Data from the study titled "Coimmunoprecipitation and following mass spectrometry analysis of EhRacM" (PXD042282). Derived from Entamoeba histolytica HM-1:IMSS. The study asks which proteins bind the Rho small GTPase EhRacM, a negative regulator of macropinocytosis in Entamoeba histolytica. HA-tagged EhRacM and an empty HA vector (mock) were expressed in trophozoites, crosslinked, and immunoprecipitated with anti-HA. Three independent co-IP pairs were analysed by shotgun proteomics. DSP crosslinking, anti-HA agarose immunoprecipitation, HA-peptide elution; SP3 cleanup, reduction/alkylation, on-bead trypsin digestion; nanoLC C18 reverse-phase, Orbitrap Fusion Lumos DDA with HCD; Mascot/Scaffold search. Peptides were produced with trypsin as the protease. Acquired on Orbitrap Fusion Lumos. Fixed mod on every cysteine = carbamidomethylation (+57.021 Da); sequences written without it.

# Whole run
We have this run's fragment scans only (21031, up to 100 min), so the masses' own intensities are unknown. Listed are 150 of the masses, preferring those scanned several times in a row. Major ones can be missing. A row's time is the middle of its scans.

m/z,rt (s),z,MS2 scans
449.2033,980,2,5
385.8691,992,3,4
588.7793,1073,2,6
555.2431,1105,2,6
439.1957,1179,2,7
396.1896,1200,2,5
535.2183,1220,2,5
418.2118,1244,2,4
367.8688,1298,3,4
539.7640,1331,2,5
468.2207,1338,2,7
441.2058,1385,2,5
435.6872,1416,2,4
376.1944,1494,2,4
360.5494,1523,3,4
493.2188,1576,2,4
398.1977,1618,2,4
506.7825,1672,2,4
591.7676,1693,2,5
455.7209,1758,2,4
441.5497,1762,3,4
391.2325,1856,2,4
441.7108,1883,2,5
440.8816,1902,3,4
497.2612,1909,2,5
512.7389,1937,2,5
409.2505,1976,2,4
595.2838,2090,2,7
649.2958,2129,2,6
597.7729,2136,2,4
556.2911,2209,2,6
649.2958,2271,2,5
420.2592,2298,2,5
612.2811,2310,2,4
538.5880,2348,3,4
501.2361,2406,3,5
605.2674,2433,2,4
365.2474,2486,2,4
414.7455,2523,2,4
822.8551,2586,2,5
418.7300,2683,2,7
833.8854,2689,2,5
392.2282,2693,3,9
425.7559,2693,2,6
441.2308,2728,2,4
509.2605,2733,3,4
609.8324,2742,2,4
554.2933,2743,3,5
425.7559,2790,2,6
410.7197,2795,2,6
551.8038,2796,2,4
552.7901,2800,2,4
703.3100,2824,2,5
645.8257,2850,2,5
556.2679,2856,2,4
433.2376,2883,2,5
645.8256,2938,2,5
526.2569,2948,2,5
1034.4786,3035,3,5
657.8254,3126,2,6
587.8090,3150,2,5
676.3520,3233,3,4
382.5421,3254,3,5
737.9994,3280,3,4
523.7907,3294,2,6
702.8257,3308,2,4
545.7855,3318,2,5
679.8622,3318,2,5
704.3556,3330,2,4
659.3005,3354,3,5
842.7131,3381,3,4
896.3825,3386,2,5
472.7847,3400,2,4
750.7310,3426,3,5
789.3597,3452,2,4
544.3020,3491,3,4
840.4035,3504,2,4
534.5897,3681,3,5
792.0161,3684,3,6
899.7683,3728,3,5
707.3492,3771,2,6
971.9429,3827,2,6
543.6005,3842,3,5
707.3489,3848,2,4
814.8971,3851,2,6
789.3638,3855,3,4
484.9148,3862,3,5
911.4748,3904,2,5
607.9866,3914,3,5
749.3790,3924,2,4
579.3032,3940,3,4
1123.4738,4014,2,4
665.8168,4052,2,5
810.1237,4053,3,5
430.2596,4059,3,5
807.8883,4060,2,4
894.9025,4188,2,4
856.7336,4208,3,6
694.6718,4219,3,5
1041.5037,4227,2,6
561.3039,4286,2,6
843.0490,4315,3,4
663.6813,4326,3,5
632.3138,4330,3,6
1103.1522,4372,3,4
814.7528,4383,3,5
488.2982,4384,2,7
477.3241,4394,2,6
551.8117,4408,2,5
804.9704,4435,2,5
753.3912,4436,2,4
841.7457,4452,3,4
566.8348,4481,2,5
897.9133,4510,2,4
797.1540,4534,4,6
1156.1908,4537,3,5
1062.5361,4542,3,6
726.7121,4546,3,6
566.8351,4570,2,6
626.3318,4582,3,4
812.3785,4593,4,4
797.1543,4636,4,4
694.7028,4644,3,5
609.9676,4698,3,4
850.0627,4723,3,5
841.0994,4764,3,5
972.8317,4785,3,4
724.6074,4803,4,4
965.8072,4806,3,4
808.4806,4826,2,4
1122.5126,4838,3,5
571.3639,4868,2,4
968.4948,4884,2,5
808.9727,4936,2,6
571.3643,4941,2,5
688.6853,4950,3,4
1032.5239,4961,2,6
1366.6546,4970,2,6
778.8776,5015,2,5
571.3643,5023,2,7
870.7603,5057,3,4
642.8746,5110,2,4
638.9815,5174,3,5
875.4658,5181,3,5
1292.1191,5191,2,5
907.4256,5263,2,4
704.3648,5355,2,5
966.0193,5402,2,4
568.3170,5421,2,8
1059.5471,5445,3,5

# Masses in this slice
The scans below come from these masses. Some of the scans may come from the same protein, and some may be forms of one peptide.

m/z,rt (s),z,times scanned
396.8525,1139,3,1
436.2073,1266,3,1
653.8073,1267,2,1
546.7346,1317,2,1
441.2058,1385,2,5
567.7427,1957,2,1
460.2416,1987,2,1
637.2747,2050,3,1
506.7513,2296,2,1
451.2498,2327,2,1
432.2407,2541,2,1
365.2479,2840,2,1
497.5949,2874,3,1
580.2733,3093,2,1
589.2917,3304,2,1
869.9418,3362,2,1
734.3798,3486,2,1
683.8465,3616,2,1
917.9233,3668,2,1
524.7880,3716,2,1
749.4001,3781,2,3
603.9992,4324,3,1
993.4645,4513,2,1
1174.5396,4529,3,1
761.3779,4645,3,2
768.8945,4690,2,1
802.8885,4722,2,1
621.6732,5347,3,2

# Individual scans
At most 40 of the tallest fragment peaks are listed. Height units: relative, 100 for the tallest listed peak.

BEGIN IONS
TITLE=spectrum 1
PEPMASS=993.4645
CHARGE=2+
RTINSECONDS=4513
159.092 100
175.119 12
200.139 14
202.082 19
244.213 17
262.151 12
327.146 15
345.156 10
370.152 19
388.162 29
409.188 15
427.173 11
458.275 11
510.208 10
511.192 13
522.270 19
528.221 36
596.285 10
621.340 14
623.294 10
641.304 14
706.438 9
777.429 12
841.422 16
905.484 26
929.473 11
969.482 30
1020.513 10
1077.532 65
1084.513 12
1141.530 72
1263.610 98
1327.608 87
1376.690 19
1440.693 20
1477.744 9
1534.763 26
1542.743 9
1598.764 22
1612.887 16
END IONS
Putative IDs:
  NSWGTIWGDQGYVLM[+15.9949]SR (0.99)
From: Cysteine proteinase, putative (EHI_168240, A0A8U0WQ39)
Peak assignments:
  159.09 immonium W
  175.12 y1
  202.08 b2
  262.15 y2
  327.15 internal WGT-H2O
  345.16 internal WGT
  370.15 b3-H2O
  388.16 b3
  409.19 y3
  427.17 b4-H2O
  458.28 y4-CH4SO
  522.27 y4
  528.22 b5-H2O
  621.34 y5
  641.30 b6-H2O
  777.43 y7-CH4SO
  841.42 y7
  905.48 y8-CH4SO
  969.48 y8
  1020.51 y9-CH4SO
  1077.53 y10-CH4SO
  1084.51 y9
  1141.53 y10
  1263.61 y11-CH4SO
  1327.61 y11
  1376.69 y12-CH4SO
  1440.69 y12
  1477.74 y13-CH4SO
  1534.76 y14-CH4SO
  1598.76 y14

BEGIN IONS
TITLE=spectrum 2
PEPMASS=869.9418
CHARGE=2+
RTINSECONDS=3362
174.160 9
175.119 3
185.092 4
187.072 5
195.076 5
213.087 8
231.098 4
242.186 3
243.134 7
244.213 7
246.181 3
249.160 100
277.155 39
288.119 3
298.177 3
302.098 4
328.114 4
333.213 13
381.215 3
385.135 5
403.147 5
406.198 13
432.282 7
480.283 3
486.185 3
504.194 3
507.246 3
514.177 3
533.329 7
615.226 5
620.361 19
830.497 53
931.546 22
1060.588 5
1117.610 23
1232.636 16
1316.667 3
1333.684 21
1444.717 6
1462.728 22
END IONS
Putative IDs:
  YIETDGETPISTVSVK (0.99)
From: Autophagy-related protein (EHI_172140, C4MAE2)
Peak assignments:
  187.07 internal GE
  213.09 internal ET-H2O
  231.10 internal ET
  243.13 internal IE
  246.18 y2
  249.16 a2
  277.16 b2
  288.12 internal GET
  298.18 internal PIS
  302.10 internal DGE
  333.21 y3
  403.15 internal ETDG
  406.20 b3
  432.28 y4
  507.25 b4
  533.33 y5
  620.36 y6
  830.50 y8
  931.55 y9
  1060.59 y10
  1117.61 y11
  1232.64 y12
  1316.67 y13-NH3
  1333.68 y13
  1444.72 y14-H2O
  1462.73 y14

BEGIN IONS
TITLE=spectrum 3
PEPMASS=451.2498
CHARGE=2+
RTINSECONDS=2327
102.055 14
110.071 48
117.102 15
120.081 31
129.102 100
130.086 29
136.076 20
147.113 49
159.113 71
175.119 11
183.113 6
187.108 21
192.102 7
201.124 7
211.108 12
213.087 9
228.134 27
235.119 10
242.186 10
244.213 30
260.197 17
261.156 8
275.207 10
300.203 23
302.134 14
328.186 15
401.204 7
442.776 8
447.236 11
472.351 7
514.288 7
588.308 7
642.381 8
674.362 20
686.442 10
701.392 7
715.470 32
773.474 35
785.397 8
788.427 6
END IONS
Putative IDs:
  VQVQWNK (0.99)
From: NF-X1-type domain-containing protein (EHI_000700, C4LZB9)
Peak assignments:
  129.10 y1-H2O
  130.09 y1-NH3
  147.11 y1
  211.11 b2-NH3
  228.13 b2
  261.16 y2
  447.24 y3
  674.36 y5
  785.40 y6-NH3

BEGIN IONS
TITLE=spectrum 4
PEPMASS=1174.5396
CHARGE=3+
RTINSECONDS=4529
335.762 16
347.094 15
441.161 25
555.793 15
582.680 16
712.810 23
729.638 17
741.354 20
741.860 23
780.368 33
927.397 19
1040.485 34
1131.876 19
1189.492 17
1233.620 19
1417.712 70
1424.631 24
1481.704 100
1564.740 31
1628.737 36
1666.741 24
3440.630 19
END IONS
Putative IDs:
  ESNSGVDKYEIDSIEQVM[+15.9949]PSGSILM[+15.9949]NFENTR (0.60)
From: Zinc ribbon domain-containing protein (EHI_164360, C4M1R8), if the peptide is right
Peak assignments:
  712.81 b13²⁺
  741.35 y13²⁺
  741.86 y13²⁺+i
  780.37 y6
  927.40 y7
  1040.49 y8
  1233.62 y11-CH4SO
  1417.71 y13-CH4SO
  1424.63 b13
  1481.70 y13
  1564.74 y14-CH4SO
  1628.74 y14
  1666.74 b15

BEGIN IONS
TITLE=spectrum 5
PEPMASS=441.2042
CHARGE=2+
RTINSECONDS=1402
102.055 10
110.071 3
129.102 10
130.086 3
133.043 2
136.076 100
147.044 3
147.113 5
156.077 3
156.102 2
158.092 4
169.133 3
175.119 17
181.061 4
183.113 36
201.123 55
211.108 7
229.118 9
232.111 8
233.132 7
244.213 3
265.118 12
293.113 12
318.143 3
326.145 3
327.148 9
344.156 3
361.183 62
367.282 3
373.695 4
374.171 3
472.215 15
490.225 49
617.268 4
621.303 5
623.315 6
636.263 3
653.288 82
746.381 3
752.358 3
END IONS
Putative IDs:
  EVYEGER (0.99)
From: Thioredoxin, putative (EHI_068390, C4LU31)
Peak assignments:
  102.06 a1
  136.08 immonium Y
  158.09 y1-NH3
  175.12 y1
  201.12 a2
  211.11 b2-H2O
  229.12 b2
  265.12 internal YE-CO
  293.11 internal YE
  318.14 y5-H2O²⁺
  327.15 y5²⁺
  344.16 y3-NH3
  361.18 y3
  374.17 b3-H2O
  472.22 y4-H2O
  490.23 y4
  636.26 y5-NH3
  653.29 y5
  752.36 y6

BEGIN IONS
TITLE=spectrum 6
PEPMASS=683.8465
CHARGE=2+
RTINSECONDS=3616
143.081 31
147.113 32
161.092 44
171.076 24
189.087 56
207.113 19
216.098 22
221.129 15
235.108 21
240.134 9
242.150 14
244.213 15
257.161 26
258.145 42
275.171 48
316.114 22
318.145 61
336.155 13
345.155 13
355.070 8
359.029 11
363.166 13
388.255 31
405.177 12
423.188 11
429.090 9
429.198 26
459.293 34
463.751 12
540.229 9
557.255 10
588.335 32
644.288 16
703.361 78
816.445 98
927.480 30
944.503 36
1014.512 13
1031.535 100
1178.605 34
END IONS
Putative IDs:
  STFSQLDEAIQK (0.99)
From: Thioredoxin, putative (EHI_068390, C4LU31)
Peak assignments:
  147.11 y1
  161.09 a2
  171.08 b2-H2O
  189.09 b2
  207.11 internal FS-CO
  216.10 internal SQ
  235.11 internal FS
  242.15 internal QL
  257.16 y2-H2O
  258.15 y2-NH3
  275.17 y2
  316.11 internal DEA
  318.15 b3-H2O
  336.16 b3
  345.16 internal FSQ-H2O
  363.17 internal FSQ
  388.26 y3
  405.18 b4-H2O
  423.19 b4
  429.20 internal LDEA
  459.29 y4
  463.75 y8-H2O²⁺
  588.34 y5
  703.36 y6
  816.45 y7
  927.48 y8-NH3
  944.50 y8
  1014.51 y9-NH3
  1031.54 y9
  1178.61 y10

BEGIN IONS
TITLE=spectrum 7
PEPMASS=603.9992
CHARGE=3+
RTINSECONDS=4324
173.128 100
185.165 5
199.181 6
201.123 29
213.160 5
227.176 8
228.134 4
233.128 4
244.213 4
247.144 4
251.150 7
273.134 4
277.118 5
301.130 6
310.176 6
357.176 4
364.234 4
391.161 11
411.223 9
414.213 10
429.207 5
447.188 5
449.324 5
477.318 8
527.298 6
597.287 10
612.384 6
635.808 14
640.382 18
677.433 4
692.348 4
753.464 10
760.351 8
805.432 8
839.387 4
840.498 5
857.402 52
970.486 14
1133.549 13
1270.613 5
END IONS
Putative IDs:
  TVLLLHYIPYGETYK (0.99)
From: Thioredoxin, putative (EHI_068390, C4LU31)
Peak assignments:
  173.13 a2
  185.17 internal VL-CO
  199.18 internal LL-CO
  201.12 b2
  213.16 internal VL
  227.18 internal LL
  251.15 internal LH
  273.13 internal HY-CO
  301.13 internal HY
  310.18 y2
  364.23 internal LLH
  411.22 y3
  414.21 internal LHY
  429.21 y7²⁺
  447.19 internal PYGE
  477.32 internal LLLH
  527.30 internal LLHY
  597.29 y5
  635.81 y10²⁺
  677.43 b6
  692.35 y11²⁺
  760.35 y6
  805.43 y13²⁺
  839.39 y7-H2O
  840.50 b7
  857.40 y7
  970.49 y8
  1133.55 y9
  1270.61 y10

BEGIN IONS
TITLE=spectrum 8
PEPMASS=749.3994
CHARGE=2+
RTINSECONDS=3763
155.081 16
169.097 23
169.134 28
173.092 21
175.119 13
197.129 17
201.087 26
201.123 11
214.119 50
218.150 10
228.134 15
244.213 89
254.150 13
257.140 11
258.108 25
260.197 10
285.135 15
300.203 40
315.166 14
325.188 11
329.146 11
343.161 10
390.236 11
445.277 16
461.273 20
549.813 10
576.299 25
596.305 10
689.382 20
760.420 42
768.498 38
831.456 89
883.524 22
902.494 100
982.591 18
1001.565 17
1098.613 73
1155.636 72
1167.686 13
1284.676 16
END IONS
Putative IDs:
  AAAEGPVAAAIDASGVK (0.99)
From: Cysteine proteinase, putative (EHI_168240, A0A8U0WQ39)
Peak assignments:
  155.08 internal GP
  169.13 internal PV-CO
  173.09 internal AE-CO
  197.13 internal PV
  201.09 internal AE
  214.12 b3
  254.15 internal GPV
  258.11 internal AEG
  315.17 a4
  325.19 internal GPVA
  329.15 internal AAEG
  343.16 b4
  390.24 y4
  461.27 y5
  549.81 y12²⁺
  576.30 y6
  596.31 b7
  689.38 y7
  760.42 y8
  831.46 y9
  902.49 y10
  1001.57 y11
  1098.61 y12
  1155.64 y13
  1284.68 y14

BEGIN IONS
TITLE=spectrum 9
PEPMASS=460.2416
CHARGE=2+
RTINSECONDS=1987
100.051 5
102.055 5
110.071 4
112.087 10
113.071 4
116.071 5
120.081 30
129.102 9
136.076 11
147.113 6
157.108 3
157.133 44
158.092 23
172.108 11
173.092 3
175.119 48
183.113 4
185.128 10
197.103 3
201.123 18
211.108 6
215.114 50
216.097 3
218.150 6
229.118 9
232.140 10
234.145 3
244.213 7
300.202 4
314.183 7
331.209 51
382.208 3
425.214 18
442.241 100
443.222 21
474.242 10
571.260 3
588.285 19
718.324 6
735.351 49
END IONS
Putative IDs:
  AIFNNNAR (0.99)
From: Cysteine proteinase, putative (EHI_168240, A0A8U0WQ39)
Peak assignments:
  112.09 immonium R-NH3
  120.08 immonium F
  157.11 y1-H2O
  157.13 a2
  158.09 y1-NH3
  175.12 y1
  185.13 b2
  314.18 b3-H2O
  474.24 y4
  571.26 y5-NH3
  588.29 y5
  718.32 y6-NH3
  735.35 y6

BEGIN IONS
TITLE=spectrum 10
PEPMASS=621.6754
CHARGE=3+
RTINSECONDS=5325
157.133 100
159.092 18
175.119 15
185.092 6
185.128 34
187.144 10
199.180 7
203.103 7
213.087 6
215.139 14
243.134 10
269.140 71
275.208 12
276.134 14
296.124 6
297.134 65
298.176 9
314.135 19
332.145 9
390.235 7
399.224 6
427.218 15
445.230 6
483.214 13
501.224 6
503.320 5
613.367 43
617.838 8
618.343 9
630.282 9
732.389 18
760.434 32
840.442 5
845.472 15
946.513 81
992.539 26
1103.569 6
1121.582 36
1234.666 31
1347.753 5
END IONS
Putative IDs:
  ALETTIIEFINDIDKK (0.99)
From: NF-X1-type domain-containing protein (EHI_000700, C4LZB9)
Peak assignments:
  157.13 a2
  185.13 b2
  275.21 y2
  314.14 internal ETT-H2O
  332.15 internal ETT
  390.24 y3
  445.23 internal LETT
  503.32 y4
  617.84 y10²⁺
  618.34 y5
  732.39 y6
  845.47 y7
  992.54 y8
  1103.57 y9-H2O
  1121.58 y9
  1234.67 y10
  1347.75 y11

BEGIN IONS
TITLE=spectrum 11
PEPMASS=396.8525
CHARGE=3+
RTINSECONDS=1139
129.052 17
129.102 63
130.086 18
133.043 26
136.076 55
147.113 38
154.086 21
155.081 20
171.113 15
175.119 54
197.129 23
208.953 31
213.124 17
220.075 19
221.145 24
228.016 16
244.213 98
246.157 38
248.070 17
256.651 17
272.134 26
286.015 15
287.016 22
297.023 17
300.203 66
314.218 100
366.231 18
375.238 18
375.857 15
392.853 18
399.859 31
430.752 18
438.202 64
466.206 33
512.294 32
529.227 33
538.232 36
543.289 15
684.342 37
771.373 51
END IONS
Putative IDs:
  LGSCSGDHTVR (0.99)
From: WD domain containing protein (EHI_130870, C4LXF5)
Peak assignments:
  133.04 immonium C(cam)
  171.11 b2
  175.12 y1
  256.65 y4²⁺
  375.24 y3
  466.21 y8²⁺
  512.29 y4
  529.23 y10-H2O²⁺
  538.23 y10²⁺
  684.34 y6
  771.37 y7

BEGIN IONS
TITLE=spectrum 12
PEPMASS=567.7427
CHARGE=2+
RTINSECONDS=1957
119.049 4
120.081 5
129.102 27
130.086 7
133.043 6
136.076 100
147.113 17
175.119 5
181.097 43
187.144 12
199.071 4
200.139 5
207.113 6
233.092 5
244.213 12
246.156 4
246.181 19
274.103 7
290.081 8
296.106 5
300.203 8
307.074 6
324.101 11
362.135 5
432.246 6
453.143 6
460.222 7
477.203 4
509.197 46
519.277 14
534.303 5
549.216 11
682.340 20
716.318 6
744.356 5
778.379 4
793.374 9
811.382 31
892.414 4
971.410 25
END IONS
Putative IDs:
  YCEYSGEVK (0.99)
From: Rab family GTPase (EHI_042250, A0A8U0WPF2)
Peak assignments:
  129.10 y1-H2O
  130.09 y1-NH3
  133.04 immonium C(cam)
  136.08 immonium Y
  147.11 y1
  246.18 y2
  274.10 internal SGE
  290.08 internal CE
  296.11 a2
  324.10 b2
  432.25 y4
  453.14 b3
  477.20 y8-H2O²⁺
  519.28 y5
  682.34 y6
  793.37 y7-H2O
  811.38 y7
  971.41 y8

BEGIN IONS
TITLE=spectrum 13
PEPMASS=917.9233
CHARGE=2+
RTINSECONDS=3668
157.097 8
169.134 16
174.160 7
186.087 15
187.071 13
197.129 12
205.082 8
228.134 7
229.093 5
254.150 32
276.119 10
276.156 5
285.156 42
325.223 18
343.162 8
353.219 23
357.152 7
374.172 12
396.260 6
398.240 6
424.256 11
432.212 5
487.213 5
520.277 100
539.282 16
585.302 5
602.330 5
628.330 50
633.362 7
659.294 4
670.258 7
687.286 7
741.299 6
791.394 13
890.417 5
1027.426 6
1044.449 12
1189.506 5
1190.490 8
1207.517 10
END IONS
Putative IDs:
  NNQCGIASGAAYPVGVADA (0.90)
From: Cysteine proteinase, putative (EHI_168240, A0A8U0WQ39)
Peak assignments:
  187.07 y2-H2O
  205.08 y2
  228.13 internal GVA
  229.09 b2
  254.15 internal PVG
  276.12 y3
  343.16 internal GVAD
  353.22 internal PVGV
  357.15 b3
  424.26 internal PVGVA
  432.21 y5
  539.28 internal PVGVAD
  628.33 y7
  659.29 a6
  670.26 b6-NH3
  687.29 b6
  741.30 b7-NH3
  791.39 y8
  1027.43 b11-NH3
  1044.45 b11
  1189.51 b12-H2O
  1190.49 b12-NH3
  1207.52 b12

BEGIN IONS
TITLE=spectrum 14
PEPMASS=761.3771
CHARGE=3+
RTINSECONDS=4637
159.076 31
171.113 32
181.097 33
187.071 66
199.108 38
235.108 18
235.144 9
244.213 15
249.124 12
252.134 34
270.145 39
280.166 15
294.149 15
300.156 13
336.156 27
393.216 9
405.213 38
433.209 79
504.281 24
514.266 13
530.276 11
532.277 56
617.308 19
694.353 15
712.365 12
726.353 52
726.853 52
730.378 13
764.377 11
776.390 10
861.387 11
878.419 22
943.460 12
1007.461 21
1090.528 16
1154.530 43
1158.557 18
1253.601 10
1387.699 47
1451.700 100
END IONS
Putative IDs:
  GEIPTAYVPTVFENFSHVM[+15.9949]K (0.99)
From: Ras-like GTP-binding protein RHO1 (RHO1, P31021)
Peak assignments:
  159.08 a2
  171.11 internal PT-CO
  181.10 internal PT-H2O
  187.07 b2
  199.11 internal PT
  235.11 internal AY
  252.13 internal PTA-H2O
  270.15 internal PTA
  294.15 y2
  300.16 b3
  336.16 internal TAY
  393.22 y3
  433.21 internal PTAY
  530.28 y4
  532.28 internal PTAYV
  617.31 y5
  694.35 y12-CH4SO²⁺
  726.35 y12²⁺
  726.85 y12²⁺+i
  764.38 y6
  861.39 y7-NH3
  878.42 y7
  943.46 y16²⁺
  1007.46 y8
  1090.53 y9-CH4SO
  1154.53 y9
  1253.60 y10
  1387.70 y12-CH4SO
  1451.70 y12

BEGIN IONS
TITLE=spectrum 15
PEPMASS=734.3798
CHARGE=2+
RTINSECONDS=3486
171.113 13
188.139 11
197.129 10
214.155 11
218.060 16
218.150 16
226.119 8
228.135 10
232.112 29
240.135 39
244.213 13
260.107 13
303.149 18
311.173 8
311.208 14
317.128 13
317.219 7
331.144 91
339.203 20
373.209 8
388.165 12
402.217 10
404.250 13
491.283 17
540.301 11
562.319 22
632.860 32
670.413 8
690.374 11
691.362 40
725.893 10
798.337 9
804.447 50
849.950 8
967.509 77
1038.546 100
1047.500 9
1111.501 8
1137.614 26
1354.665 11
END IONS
Putative IDs:
  LGCVAYIEASSVAK (0.99)
From: Ras-like GTP-binding protein RHO1 (RHO1, P31021)
Peak assignments:
  171.11 b2
  218.06 internal GC
  218.15 y2
  232.11 internal CV-CO
  260.11 internal CV
  303.15 a3
  317.13 internal GCV
  317.22 y3
  331.14 b3
  388.17 internal GCVA
  404.25 y4
  491.28 y5
  562.32 y6
  691.36 y7
  804.45 y8
  967.51 y9
  1038.55 y10
  1137.61 y11
  1354.67 y13

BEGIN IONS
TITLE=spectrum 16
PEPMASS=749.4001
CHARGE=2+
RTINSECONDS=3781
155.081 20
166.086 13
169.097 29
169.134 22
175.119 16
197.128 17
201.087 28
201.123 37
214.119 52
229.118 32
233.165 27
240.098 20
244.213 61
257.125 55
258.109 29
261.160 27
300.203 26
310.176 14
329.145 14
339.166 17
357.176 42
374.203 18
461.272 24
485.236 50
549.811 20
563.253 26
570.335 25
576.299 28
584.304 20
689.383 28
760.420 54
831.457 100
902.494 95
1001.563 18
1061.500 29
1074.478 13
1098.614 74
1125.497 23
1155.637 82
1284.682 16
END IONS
The same precursor as scan 8 and at about the same time. Recurring here: that scan's y8, y9, y10, y11, y12, y12²⁺, y13 and y14.
Putative IDs:
  AAAEGPVAAAIDASGVK (0.99)
From: Cysteine proteinase, putative (EHI_168240, A0A8U0WQ39)
Peak assignments:
  155.08 internal GP
  169.13 internal PV-CO
  197.13 internal PV
  201.09 internal AE
  201.12 internal ID-CO
  214.12 b3
  229.12 internal ID
  240.10 internal AEG-H2O
  258.11 internal AEG
  329.15 internal AAEG
  461.27 y5
  549.81 y12²⁺
  576.30 y6
  689.38 y7
  760.42 y8
  831.46 y9
  902.49 y10
  1001.56 y11
  1098.61 y12
  1155.64 y13
  1284.68 y14

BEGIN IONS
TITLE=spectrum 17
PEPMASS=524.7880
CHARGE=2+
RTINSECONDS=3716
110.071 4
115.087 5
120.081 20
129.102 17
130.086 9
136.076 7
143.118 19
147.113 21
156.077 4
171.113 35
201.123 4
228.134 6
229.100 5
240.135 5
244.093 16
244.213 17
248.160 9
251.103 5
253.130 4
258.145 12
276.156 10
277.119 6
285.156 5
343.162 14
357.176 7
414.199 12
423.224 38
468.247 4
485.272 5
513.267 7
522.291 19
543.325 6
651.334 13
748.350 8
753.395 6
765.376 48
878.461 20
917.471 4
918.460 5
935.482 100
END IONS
Putative IDs:
  IGLNEVFEK (0.99)
From: Ras-like GTP-binding protein RHO1 (RHO1, P31021)
Peak assignments:
  120.08 immonium F
  129.10 y1-H2O
  130.09 y1-NH3
  143.12 a2
  147.11 y1
  171.11 b2
  228.13 internal LN
  244.09 internal NE
  258.15 y2-H2O
  276.16 y2
  277.12 internal FE
  285.16 internal GLN
  343.16 internal NEV
  357.18 internal LNE
  414.20 internal GLNE
  423.22 y3
  468.25 y8²⁺
  522.29 y4
  651.33 y5
  748.35 y6-NH3
  765.38 y6
  878.46 y7
  917.47 y8-H2O
  918.46 y8-NH3
  935.48 y8

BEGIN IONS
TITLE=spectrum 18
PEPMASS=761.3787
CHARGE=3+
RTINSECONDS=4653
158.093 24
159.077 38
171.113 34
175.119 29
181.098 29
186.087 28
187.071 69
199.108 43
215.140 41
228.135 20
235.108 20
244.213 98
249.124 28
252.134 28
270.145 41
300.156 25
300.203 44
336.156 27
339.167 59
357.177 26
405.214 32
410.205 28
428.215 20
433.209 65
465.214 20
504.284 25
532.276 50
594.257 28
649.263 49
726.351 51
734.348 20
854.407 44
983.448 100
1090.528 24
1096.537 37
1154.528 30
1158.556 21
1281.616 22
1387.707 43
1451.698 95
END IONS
The same precursor as scan 14 and at about the same time. Shared peaks include scan 14's b2, b3, y9, y12 and y12²⁺.
Putative IDs:
  GEIPTAYVPTVFENFSHVM[+15.9949]K (0.60)
From: Ras-like GTP-binding protein RHO1 (RHO1, P31021), if the peptide is right
Peak assignments:
  159.08 a2
  187.07 b2
  300.16 b3
  726.35 y12²⁺
  1090.53 y9-CH4SO
  1154.53 y9
  1387.71 y12-CH4SO
  1451.70 y12

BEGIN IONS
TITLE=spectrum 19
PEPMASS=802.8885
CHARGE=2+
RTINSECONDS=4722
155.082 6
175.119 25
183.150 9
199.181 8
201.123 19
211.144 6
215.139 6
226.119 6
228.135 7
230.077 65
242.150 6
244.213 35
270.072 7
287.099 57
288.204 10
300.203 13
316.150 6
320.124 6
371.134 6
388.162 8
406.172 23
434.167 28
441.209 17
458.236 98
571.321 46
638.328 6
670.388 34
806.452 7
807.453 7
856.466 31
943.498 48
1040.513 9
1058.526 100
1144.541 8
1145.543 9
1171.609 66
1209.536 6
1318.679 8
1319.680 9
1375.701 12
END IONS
Putative IDs:
  NDGFIDSWVLPGER (0.99)
From: DAGKc domain-containing protein (EHI_023410, C4LUQ1)
Peak assignments:
  155.08 internal PG
  175.12 y1
  183.15 internal LP-CO
  211.14 internal LP
  230.08 b2
  270.07 b3-NH3
  287.10 b3
  316.15 internal IDS
  320.12 internal DGF
  406.17 a4
  434.17 b4
  441.21 y4-NH3
  458.24 y4
  571.32 y5
  670.39 y6
  856.47 y7
  943.50 y8
  1040.51 y9-H2O
  1058.53 y9
  1171.61 y10
  1318.68 y11
  1319.68 y11+i
  1375.70 y12

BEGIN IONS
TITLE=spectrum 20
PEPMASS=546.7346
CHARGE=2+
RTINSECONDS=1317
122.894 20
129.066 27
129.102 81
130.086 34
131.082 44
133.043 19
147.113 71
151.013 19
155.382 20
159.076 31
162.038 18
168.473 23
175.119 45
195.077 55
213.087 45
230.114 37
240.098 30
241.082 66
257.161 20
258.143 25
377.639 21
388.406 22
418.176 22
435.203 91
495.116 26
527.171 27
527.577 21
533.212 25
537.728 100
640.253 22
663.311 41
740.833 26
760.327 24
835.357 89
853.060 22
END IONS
Putative IDs:
  QEGDDLCQK (0.98)
From: Ras-like GTP-binding protein RHO1 (RHO1, P31021)
Peak assignments:
  129.10 y1-H2O
  130.09 y1-NH3
  133.04 immonium C(cam)
  147.11 y1
  230.11 a2
  240.10 b2-H2O
  241.08 b2-NH3
  257.16 y2-H2O
  258.14 y2-NH3
  418.18 y7²⁺
  435.20 y3
  527.17 b5-H2O
  537.73 prec-H2O²⁺
  640.25 b6-H2O
  663.31 y5
  760.33 y6-H2O
  835.36 y7

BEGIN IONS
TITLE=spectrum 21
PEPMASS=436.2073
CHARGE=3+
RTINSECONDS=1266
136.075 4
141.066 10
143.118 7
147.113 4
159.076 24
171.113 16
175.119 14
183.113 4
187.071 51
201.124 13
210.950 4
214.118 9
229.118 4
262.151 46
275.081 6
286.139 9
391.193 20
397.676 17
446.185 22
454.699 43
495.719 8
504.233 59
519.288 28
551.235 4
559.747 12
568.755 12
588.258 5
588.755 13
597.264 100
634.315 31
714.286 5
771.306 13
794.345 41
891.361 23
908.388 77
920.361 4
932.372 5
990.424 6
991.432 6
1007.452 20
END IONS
Putative IDs:
  IGEVNCDKESR (0.99)
From: Thioredoxin, putative (EHI_068390, C4LU31)
Peak assignments:
  143.12 a2
  159.08 internal GE-CO
  171.11 b2
  175.12 y1
  187.07 internal GE
  201.12 internal EV-CO
  214.12 internal VN
  229.12 internal EV
  262.15 y2
  275.08 internal NC
  286.14 internal GEV
  391.19 y3
  397.68 y6²⁺
  446.19 y7-NH3²⁺
  454.70 y7²⁺
  495.72 y8-NH3²⁺
  504.23 y8²⁺
  519.29 y4
  559.75 y9-H2O²⁺
  568.76 y9²⁺
  588.26 y10-H2O²⁺
  588.76 y10-NH3²⁺
  597.26 y10²⁺
  634.32 y5
  794.35 y6
  891.36 y7-NH3
  908.39 y7
  990.42 y8-NH3
  991.43 y8-NH3+i
  1007.45 y8

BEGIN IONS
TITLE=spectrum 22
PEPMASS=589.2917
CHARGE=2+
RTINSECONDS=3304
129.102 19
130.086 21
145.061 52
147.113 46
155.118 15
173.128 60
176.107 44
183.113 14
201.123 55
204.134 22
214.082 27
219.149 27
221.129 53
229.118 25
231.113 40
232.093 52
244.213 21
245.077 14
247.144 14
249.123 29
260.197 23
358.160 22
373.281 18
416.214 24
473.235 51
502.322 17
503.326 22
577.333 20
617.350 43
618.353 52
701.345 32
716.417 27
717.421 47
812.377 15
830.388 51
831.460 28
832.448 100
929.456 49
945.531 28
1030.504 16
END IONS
Putative IDs:
  EISFIDYYK (0.55)
From: PIWI domain protein (EHI_186850, C4LVQ2), if the peptide is right
Peak assignments:
  129.10 y1-H2O
  130.09 y1-NH3
  147.11 y1
  473.24 y3
  701.35 y5

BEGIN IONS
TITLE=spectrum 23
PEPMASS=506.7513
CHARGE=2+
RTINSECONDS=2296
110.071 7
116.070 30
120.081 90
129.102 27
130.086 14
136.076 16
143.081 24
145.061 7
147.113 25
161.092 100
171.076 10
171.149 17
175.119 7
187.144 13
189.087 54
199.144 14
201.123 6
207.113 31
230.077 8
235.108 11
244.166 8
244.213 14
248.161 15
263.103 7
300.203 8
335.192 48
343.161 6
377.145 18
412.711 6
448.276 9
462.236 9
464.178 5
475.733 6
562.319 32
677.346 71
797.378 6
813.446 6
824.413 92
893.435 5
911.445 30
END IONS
Putative IDs:
  TSFDNISTK (0.99)
From: Ras-like GTP-binding protein RHO1 (RHO1, P31021)
Peak assignments:
  120.08 immonium F
  129.10 y1-H2O
  130.09 y1-NH3
  147.11 y1
  161.09 a2
  171.08 b2-H2O
  189.09 b2
  201.12 internal IS
  207.11 internal SF-CO
  230.08 internal DN
  235.11 internal SF
  248.16 y2
  263.10 internal FD
  335.19 y3
  343.16 internal DNI
  377.15 internal FDN
  412.71 y7²⁺
  448.28 y4
  464.18 internal SFDN
  562.32 y5
  677.35 y6
  824.41 y7
  893.44 y8-H2O
  911.45 y8

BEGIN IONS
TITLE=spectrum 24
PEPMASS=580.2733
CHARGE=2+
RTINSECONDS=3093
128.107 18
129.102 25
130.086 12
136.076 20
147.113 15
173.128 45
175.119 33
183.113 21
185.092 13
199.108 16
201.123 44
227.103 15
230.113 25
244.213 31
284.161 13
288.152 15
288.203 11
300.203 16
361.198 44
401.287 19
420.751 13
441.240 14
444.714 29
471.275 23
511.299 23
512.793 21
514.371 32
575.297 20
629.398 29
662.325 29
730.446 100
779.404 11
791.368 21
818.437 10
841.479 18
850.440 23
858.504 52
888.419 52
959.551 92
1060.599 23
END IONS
Putative IDs:
  GDVPESVDWR (0.99)
From: Cysteine proteinase, putative (EHI_168240, A0A8U0WQ39)
Peak assignments:
  175.12 y1
  361.20 y2
  444.71 y7²⁺
  575.30 y4
  662.33 y5
  791.37 y6
  888.42 y7
Looks chimeric with: VTTQTDILIR (2+), giving b2 201.12, y2 288.20, y3 401.29, y4 514.37, y5 629.40, y6 730.45, y7 858.50, y8 959.55, y9 1060.60

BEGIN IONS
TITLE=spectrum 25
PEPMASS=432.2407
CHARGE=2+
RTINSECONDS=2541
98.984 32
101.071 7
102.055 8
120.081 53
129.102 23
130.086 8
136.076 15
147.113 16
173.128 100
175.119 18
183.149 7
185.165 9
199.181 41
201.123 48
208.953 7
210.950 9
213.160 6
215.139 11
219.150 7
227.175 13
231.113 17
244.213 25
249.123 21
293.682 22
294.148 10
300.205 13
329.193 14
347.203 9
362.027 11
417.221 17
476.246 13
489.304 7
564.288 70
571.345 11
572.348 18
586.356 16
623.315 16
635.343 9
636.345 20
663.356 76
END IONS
Putative IDs:
  SLVFQNR (0.90)
From: Rab family GTPase (EHI_042250, A0A8U0WPF2)
Peak assignments:
  101.07 immonium Q
  120.08 immonium F
  173.13 a2
  175.12 y1
  185.17 internal LV-CO
  201.12 b2
  213.16 internal LV
  417.22 y3
  564.29 y4
  663.36 y5

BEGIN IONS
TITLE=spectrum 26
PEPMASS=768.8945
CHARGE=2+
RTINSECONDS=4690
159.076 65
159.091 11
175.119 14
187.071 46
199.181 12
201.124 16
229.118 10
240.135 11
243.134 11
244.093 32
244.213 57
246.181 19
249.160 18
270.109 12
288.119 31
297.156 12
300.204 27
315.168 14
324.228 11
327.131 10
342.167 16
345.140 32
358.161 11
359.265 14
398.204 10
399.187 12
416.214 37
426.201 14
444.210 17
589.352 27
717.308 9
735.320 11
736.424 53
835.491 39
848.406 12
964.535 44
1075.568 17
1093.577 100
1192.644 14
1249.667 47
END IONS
Putative IDs:
  TGEGVEEVFTEIVK (0.99)
From: Rab family GTPase (EHI_122730, A0A8U0WNZ1)
Peak assignments:
  159.08 b2
  187.07 internal GE
  201.12 internal VE-CO
  229.12 internal VE
  243.13 internal EI
  244.09 internal GEG
  246.18 y2
  270.11 b3-H2O
  288.12 b3
  327.13 b4-H2O
  345.14 b4
  358.16 internal VEE
  359.27 y3
  416.21 a5
  426.20 b5-H2O
  444.21 b5
  589.35 y5
  736.42 y6
  835.49 y7
  964.54 y8
  1075.57 y9-H2O
  1093.58 y9
  1192.64 y10
  1249.67 y11

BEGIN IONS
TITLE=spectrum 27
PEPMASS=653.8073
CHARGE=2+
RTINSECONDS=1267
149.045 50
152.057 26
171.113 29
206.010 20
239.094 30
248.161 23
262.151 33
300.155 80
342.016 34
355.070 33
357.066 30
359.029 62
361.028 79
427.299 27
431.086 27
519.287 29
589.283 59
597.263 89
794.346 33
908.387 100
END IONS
The same neutral mass as scan 21, at another charge and at about the same time. Shared peaks include scan 21's b2, y2, y4, y6, y7 and y10²⁺.
Putative IDs:
  IGEVNCDKESR (0.99)
From: Thioredoxin, putative (EHI_068390, C4LU31)
Peak assignments:
  171.11 b2
  262.15 y2
  300.16 b3
  519.29 y4
  597.26 y10²⁺
  794.35 y6
  908.39 y7

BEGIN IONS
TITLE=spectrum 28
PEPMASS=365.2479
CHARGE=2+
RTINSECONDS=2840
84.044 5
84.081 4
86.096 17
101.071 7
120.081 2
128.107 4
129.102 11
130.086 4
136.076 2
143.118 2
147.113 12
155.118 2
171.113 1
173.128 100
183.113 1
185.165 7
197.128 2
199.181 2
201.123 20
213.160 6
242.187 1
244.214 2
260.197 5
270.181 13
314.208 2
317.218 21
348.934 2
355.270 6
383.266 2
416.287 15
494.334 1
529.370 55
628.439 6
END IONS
Putative IDs:
  TVLVGLK (0.99)
From: Ras-like GTP-binding protein RHO1 (RHO1, P31021)
Peak assignments:
  84.08 immonium K-NH3
  86.10 immonium L/I
  129.10 y1-H2O
  130.09 y1-NH3
  143.12 internal GL-CO
  147.11 y1
  171.11 internal GL
  173.13 a2
  183.11 b2-H2O
  185.17 internal VL-CO
  201.12 b2
  213.16 internal VL
  242.19 y2-H2O
  260.20 y2
  270.18 internal LVG
  314.21 b3
  317.22 y3
  383.27 internal LVGL
  416.29 y4
  529.37 y5
  628.44 y6

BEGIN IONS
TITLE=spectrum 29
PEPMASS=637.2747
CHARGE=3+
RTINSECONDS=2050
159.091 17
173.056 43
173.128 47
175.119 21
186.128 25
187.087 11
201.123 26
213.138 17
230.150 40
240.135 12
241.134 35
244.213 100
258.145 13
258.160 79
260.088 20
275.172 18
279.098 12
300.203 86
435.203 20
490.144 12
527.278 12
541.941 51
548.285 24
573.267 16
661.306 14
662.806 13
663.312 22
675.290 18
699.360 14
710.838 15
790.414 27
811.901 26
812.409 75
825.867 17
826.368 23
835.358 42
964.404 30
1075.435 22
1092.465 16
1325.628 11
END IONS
Against scan 20, this peptide measures about 817.35 Da heavier. Shared peaks include that scan's y3, y5 and y7.
Putative IDs:
  DGSDDVTKQEGDDLCQK (0.99)
From: Ras-like GTP-binding protein RHO1 (RHO1, P31021)
Peak assignments:
  173.06 b2
  258.15 y2-NH3
  260.09 b3
  275.17 y2
  435.20 y3
  490.14 b5
  548.29 y4
  661.31 y11²⁺
  663.31 y5
  710.84 y12²⁺
  825.87 y14²⁺
  826.37 y14²⁺+i
  835.36 y7
  964.40 y8
  1092.47 y9

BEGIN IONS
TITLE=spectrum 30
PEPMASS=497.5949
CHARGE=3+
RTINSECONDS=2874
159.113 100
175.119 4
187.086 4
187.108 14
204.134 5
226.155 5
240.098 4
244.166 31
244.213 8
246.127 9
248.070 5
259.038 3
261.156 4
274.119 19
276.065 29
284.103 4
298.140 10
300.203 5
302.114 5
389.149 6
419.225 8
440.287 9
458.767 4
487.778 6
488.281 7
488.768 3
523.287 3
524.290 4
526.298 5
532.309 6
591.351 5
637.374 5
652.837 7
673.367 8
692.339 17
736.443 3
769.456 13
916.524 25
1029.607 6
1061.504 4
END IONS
Putative IDs:
  SVDCIFSNKPVPK (0.99)
From: Ras-like GTP-binding protein RHO1 (RHO1, P31021)
Peak assignments:
  159.11 a2
  187.11 b2
  226.16 y2-H2O
  244.17 y2
  248.07 internal DC-CO
  276.07 internal DC
  389.15 internal DCI
  440.29 y4
  458.77 y8²⁺
  652.84 y11²⁺
  769.46 y7
  916.52 y8
  1029.61 y9

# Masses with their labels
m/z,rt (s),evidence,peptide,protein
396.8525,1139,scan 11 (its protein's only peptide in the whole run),LGSCSGDHTVR,WD domain containing protein (C4LXF5) (rests on one peptide)
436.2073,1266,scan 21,IGEVNCDKESR,"Thioredoxin, putative (C4LU31)"
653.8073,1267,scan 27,IGEVNCDKESR,"Thioredoxin, putative (C4LU31)"
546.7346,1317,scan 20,QEGDDLCQK,RHO1
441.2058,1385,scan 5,EVYEGER,"Thioredoxin, putative (C4LU31)"
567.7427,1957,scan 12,YCEYSGEVK,Rab family GTPase (A0A8U0WPF2)
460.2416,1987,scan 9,AIFNNNAR,"Cysteine proteinase, putative (A0A8U0WQ39)"
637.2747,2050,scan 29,DGSDDVTKQEGDDLCQK,RHO1
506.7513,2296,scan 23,TSFDNISTK,RHO1
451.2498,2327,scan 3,VQVQWNK,NF-X1-type domain-containing protein (C4LZB9)
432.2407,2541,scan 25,SLVFQNR,Rab family GTPase (A0A8U0WPF2)
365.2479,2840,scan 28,TVLVGLK,RHO1
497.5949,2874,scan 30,SVDCIFSNKPVPK,RHO1
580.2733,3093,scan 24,GDVPESVDWR,"Cysteine proteinase, putative (A0A8U0WQ39)"
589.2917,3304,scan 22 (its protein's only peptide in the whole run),EISFIDYYK (uncertain),"PIWI domain protein (C4LVQ2), if the peptide is right (rests on one peptide)"
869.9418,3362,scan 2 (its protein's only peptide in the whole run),YIETDGETPISTVSVK,Autophagy-related protein (C4MAE2) (rests on one peptide)
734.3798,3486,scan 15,LGCVAYIEASSVAK,RHO1
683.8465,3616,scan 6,STFSQLDEAIQK,"Thioredoxin, putative (C4LU31)"
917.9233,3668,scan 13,NNQCGIASGAAYPVGVADA,"Cysteine proteinase, putative (A0A8U0WQ39)"
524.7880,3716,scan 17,IGLNEVFEK,RHO1
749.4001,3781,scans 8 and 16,AAAEGPVAAAIDASGVK,"Cysteine proteinase, putative (A0A8U0WQ39)"
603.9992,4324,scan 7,TVLLLHYIPYGETYK,"Thioredoxin, putative (C4LU31)"
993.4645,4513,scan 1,NSWGTIWGDQGYVLM[+15.9949]SR,"Cysteine proteinase, putative (A0A8U0WQ39)"
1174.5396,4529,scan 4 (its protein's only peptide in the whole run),ESNSGVDKYEIDSIEQVM[+15.9949]PSGSILM[+15.9949]NFENTR (uncertain),"Zinc ribbon domain-containing protein (C4M1R8), if the peptide is right (rests on one peptide)"
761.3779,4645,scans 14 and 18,GEIPTAYVPTVFENFSHVM[+15.9949]K,RHO1
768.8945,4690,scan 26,TGEGVEEVFTEIVK,Rab family GTPase (A0A8U0WNZ1)
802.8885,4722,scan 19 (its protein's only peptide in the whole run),NDGFIDSWVLPGER,DAGKc domain-containing protein (C4LUQ1) (rests on one peptide)
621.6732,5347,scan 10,ALETTIIEFINDIDKK,NF-X1-type domain-containing protein (C4LZB9)

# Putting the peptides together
- Scans 1, 8, 9, 13, 16 and 24: 5 peptides of Cysteine proteinase, putative (EHI_168240, A0A8U0WQ39). These scans cover residues 37-44, 93-102, 224-240, 281-297 and 300-318 of its 318 residues.
- Scans 3 and 10: 2 peptides of NF-X1-type domain-containing protein (EHI_000700, C4LZB9). These scans cover residues 230-245 and 523-529 of its 598 residues.
- Scans 5, 6, 7, 21 and 27: 4 peptides of Thioredoxin, putative (EHI_068390, C4LU31). These scans cover residues 36-50, 54-65, 181-191 and 218-224 of its 244 residues.
- Scans 12 and 25: 2 peptides of Rab family GTPase (EHI_042250, A0A8U0WPF2). These scans cover residues 36-44 and 50-56 of its 200 residues.
- Scans 14, 15, 17, 20, 23, 28, 29 and 30: 8 peptides of Ras-like GTP-binding protein RHO1 (RHO1, P31021). These scans cover residues 43-62, 105-113, 127-133 and 139-191 of its 215 residues. Scan 18 may belong here too.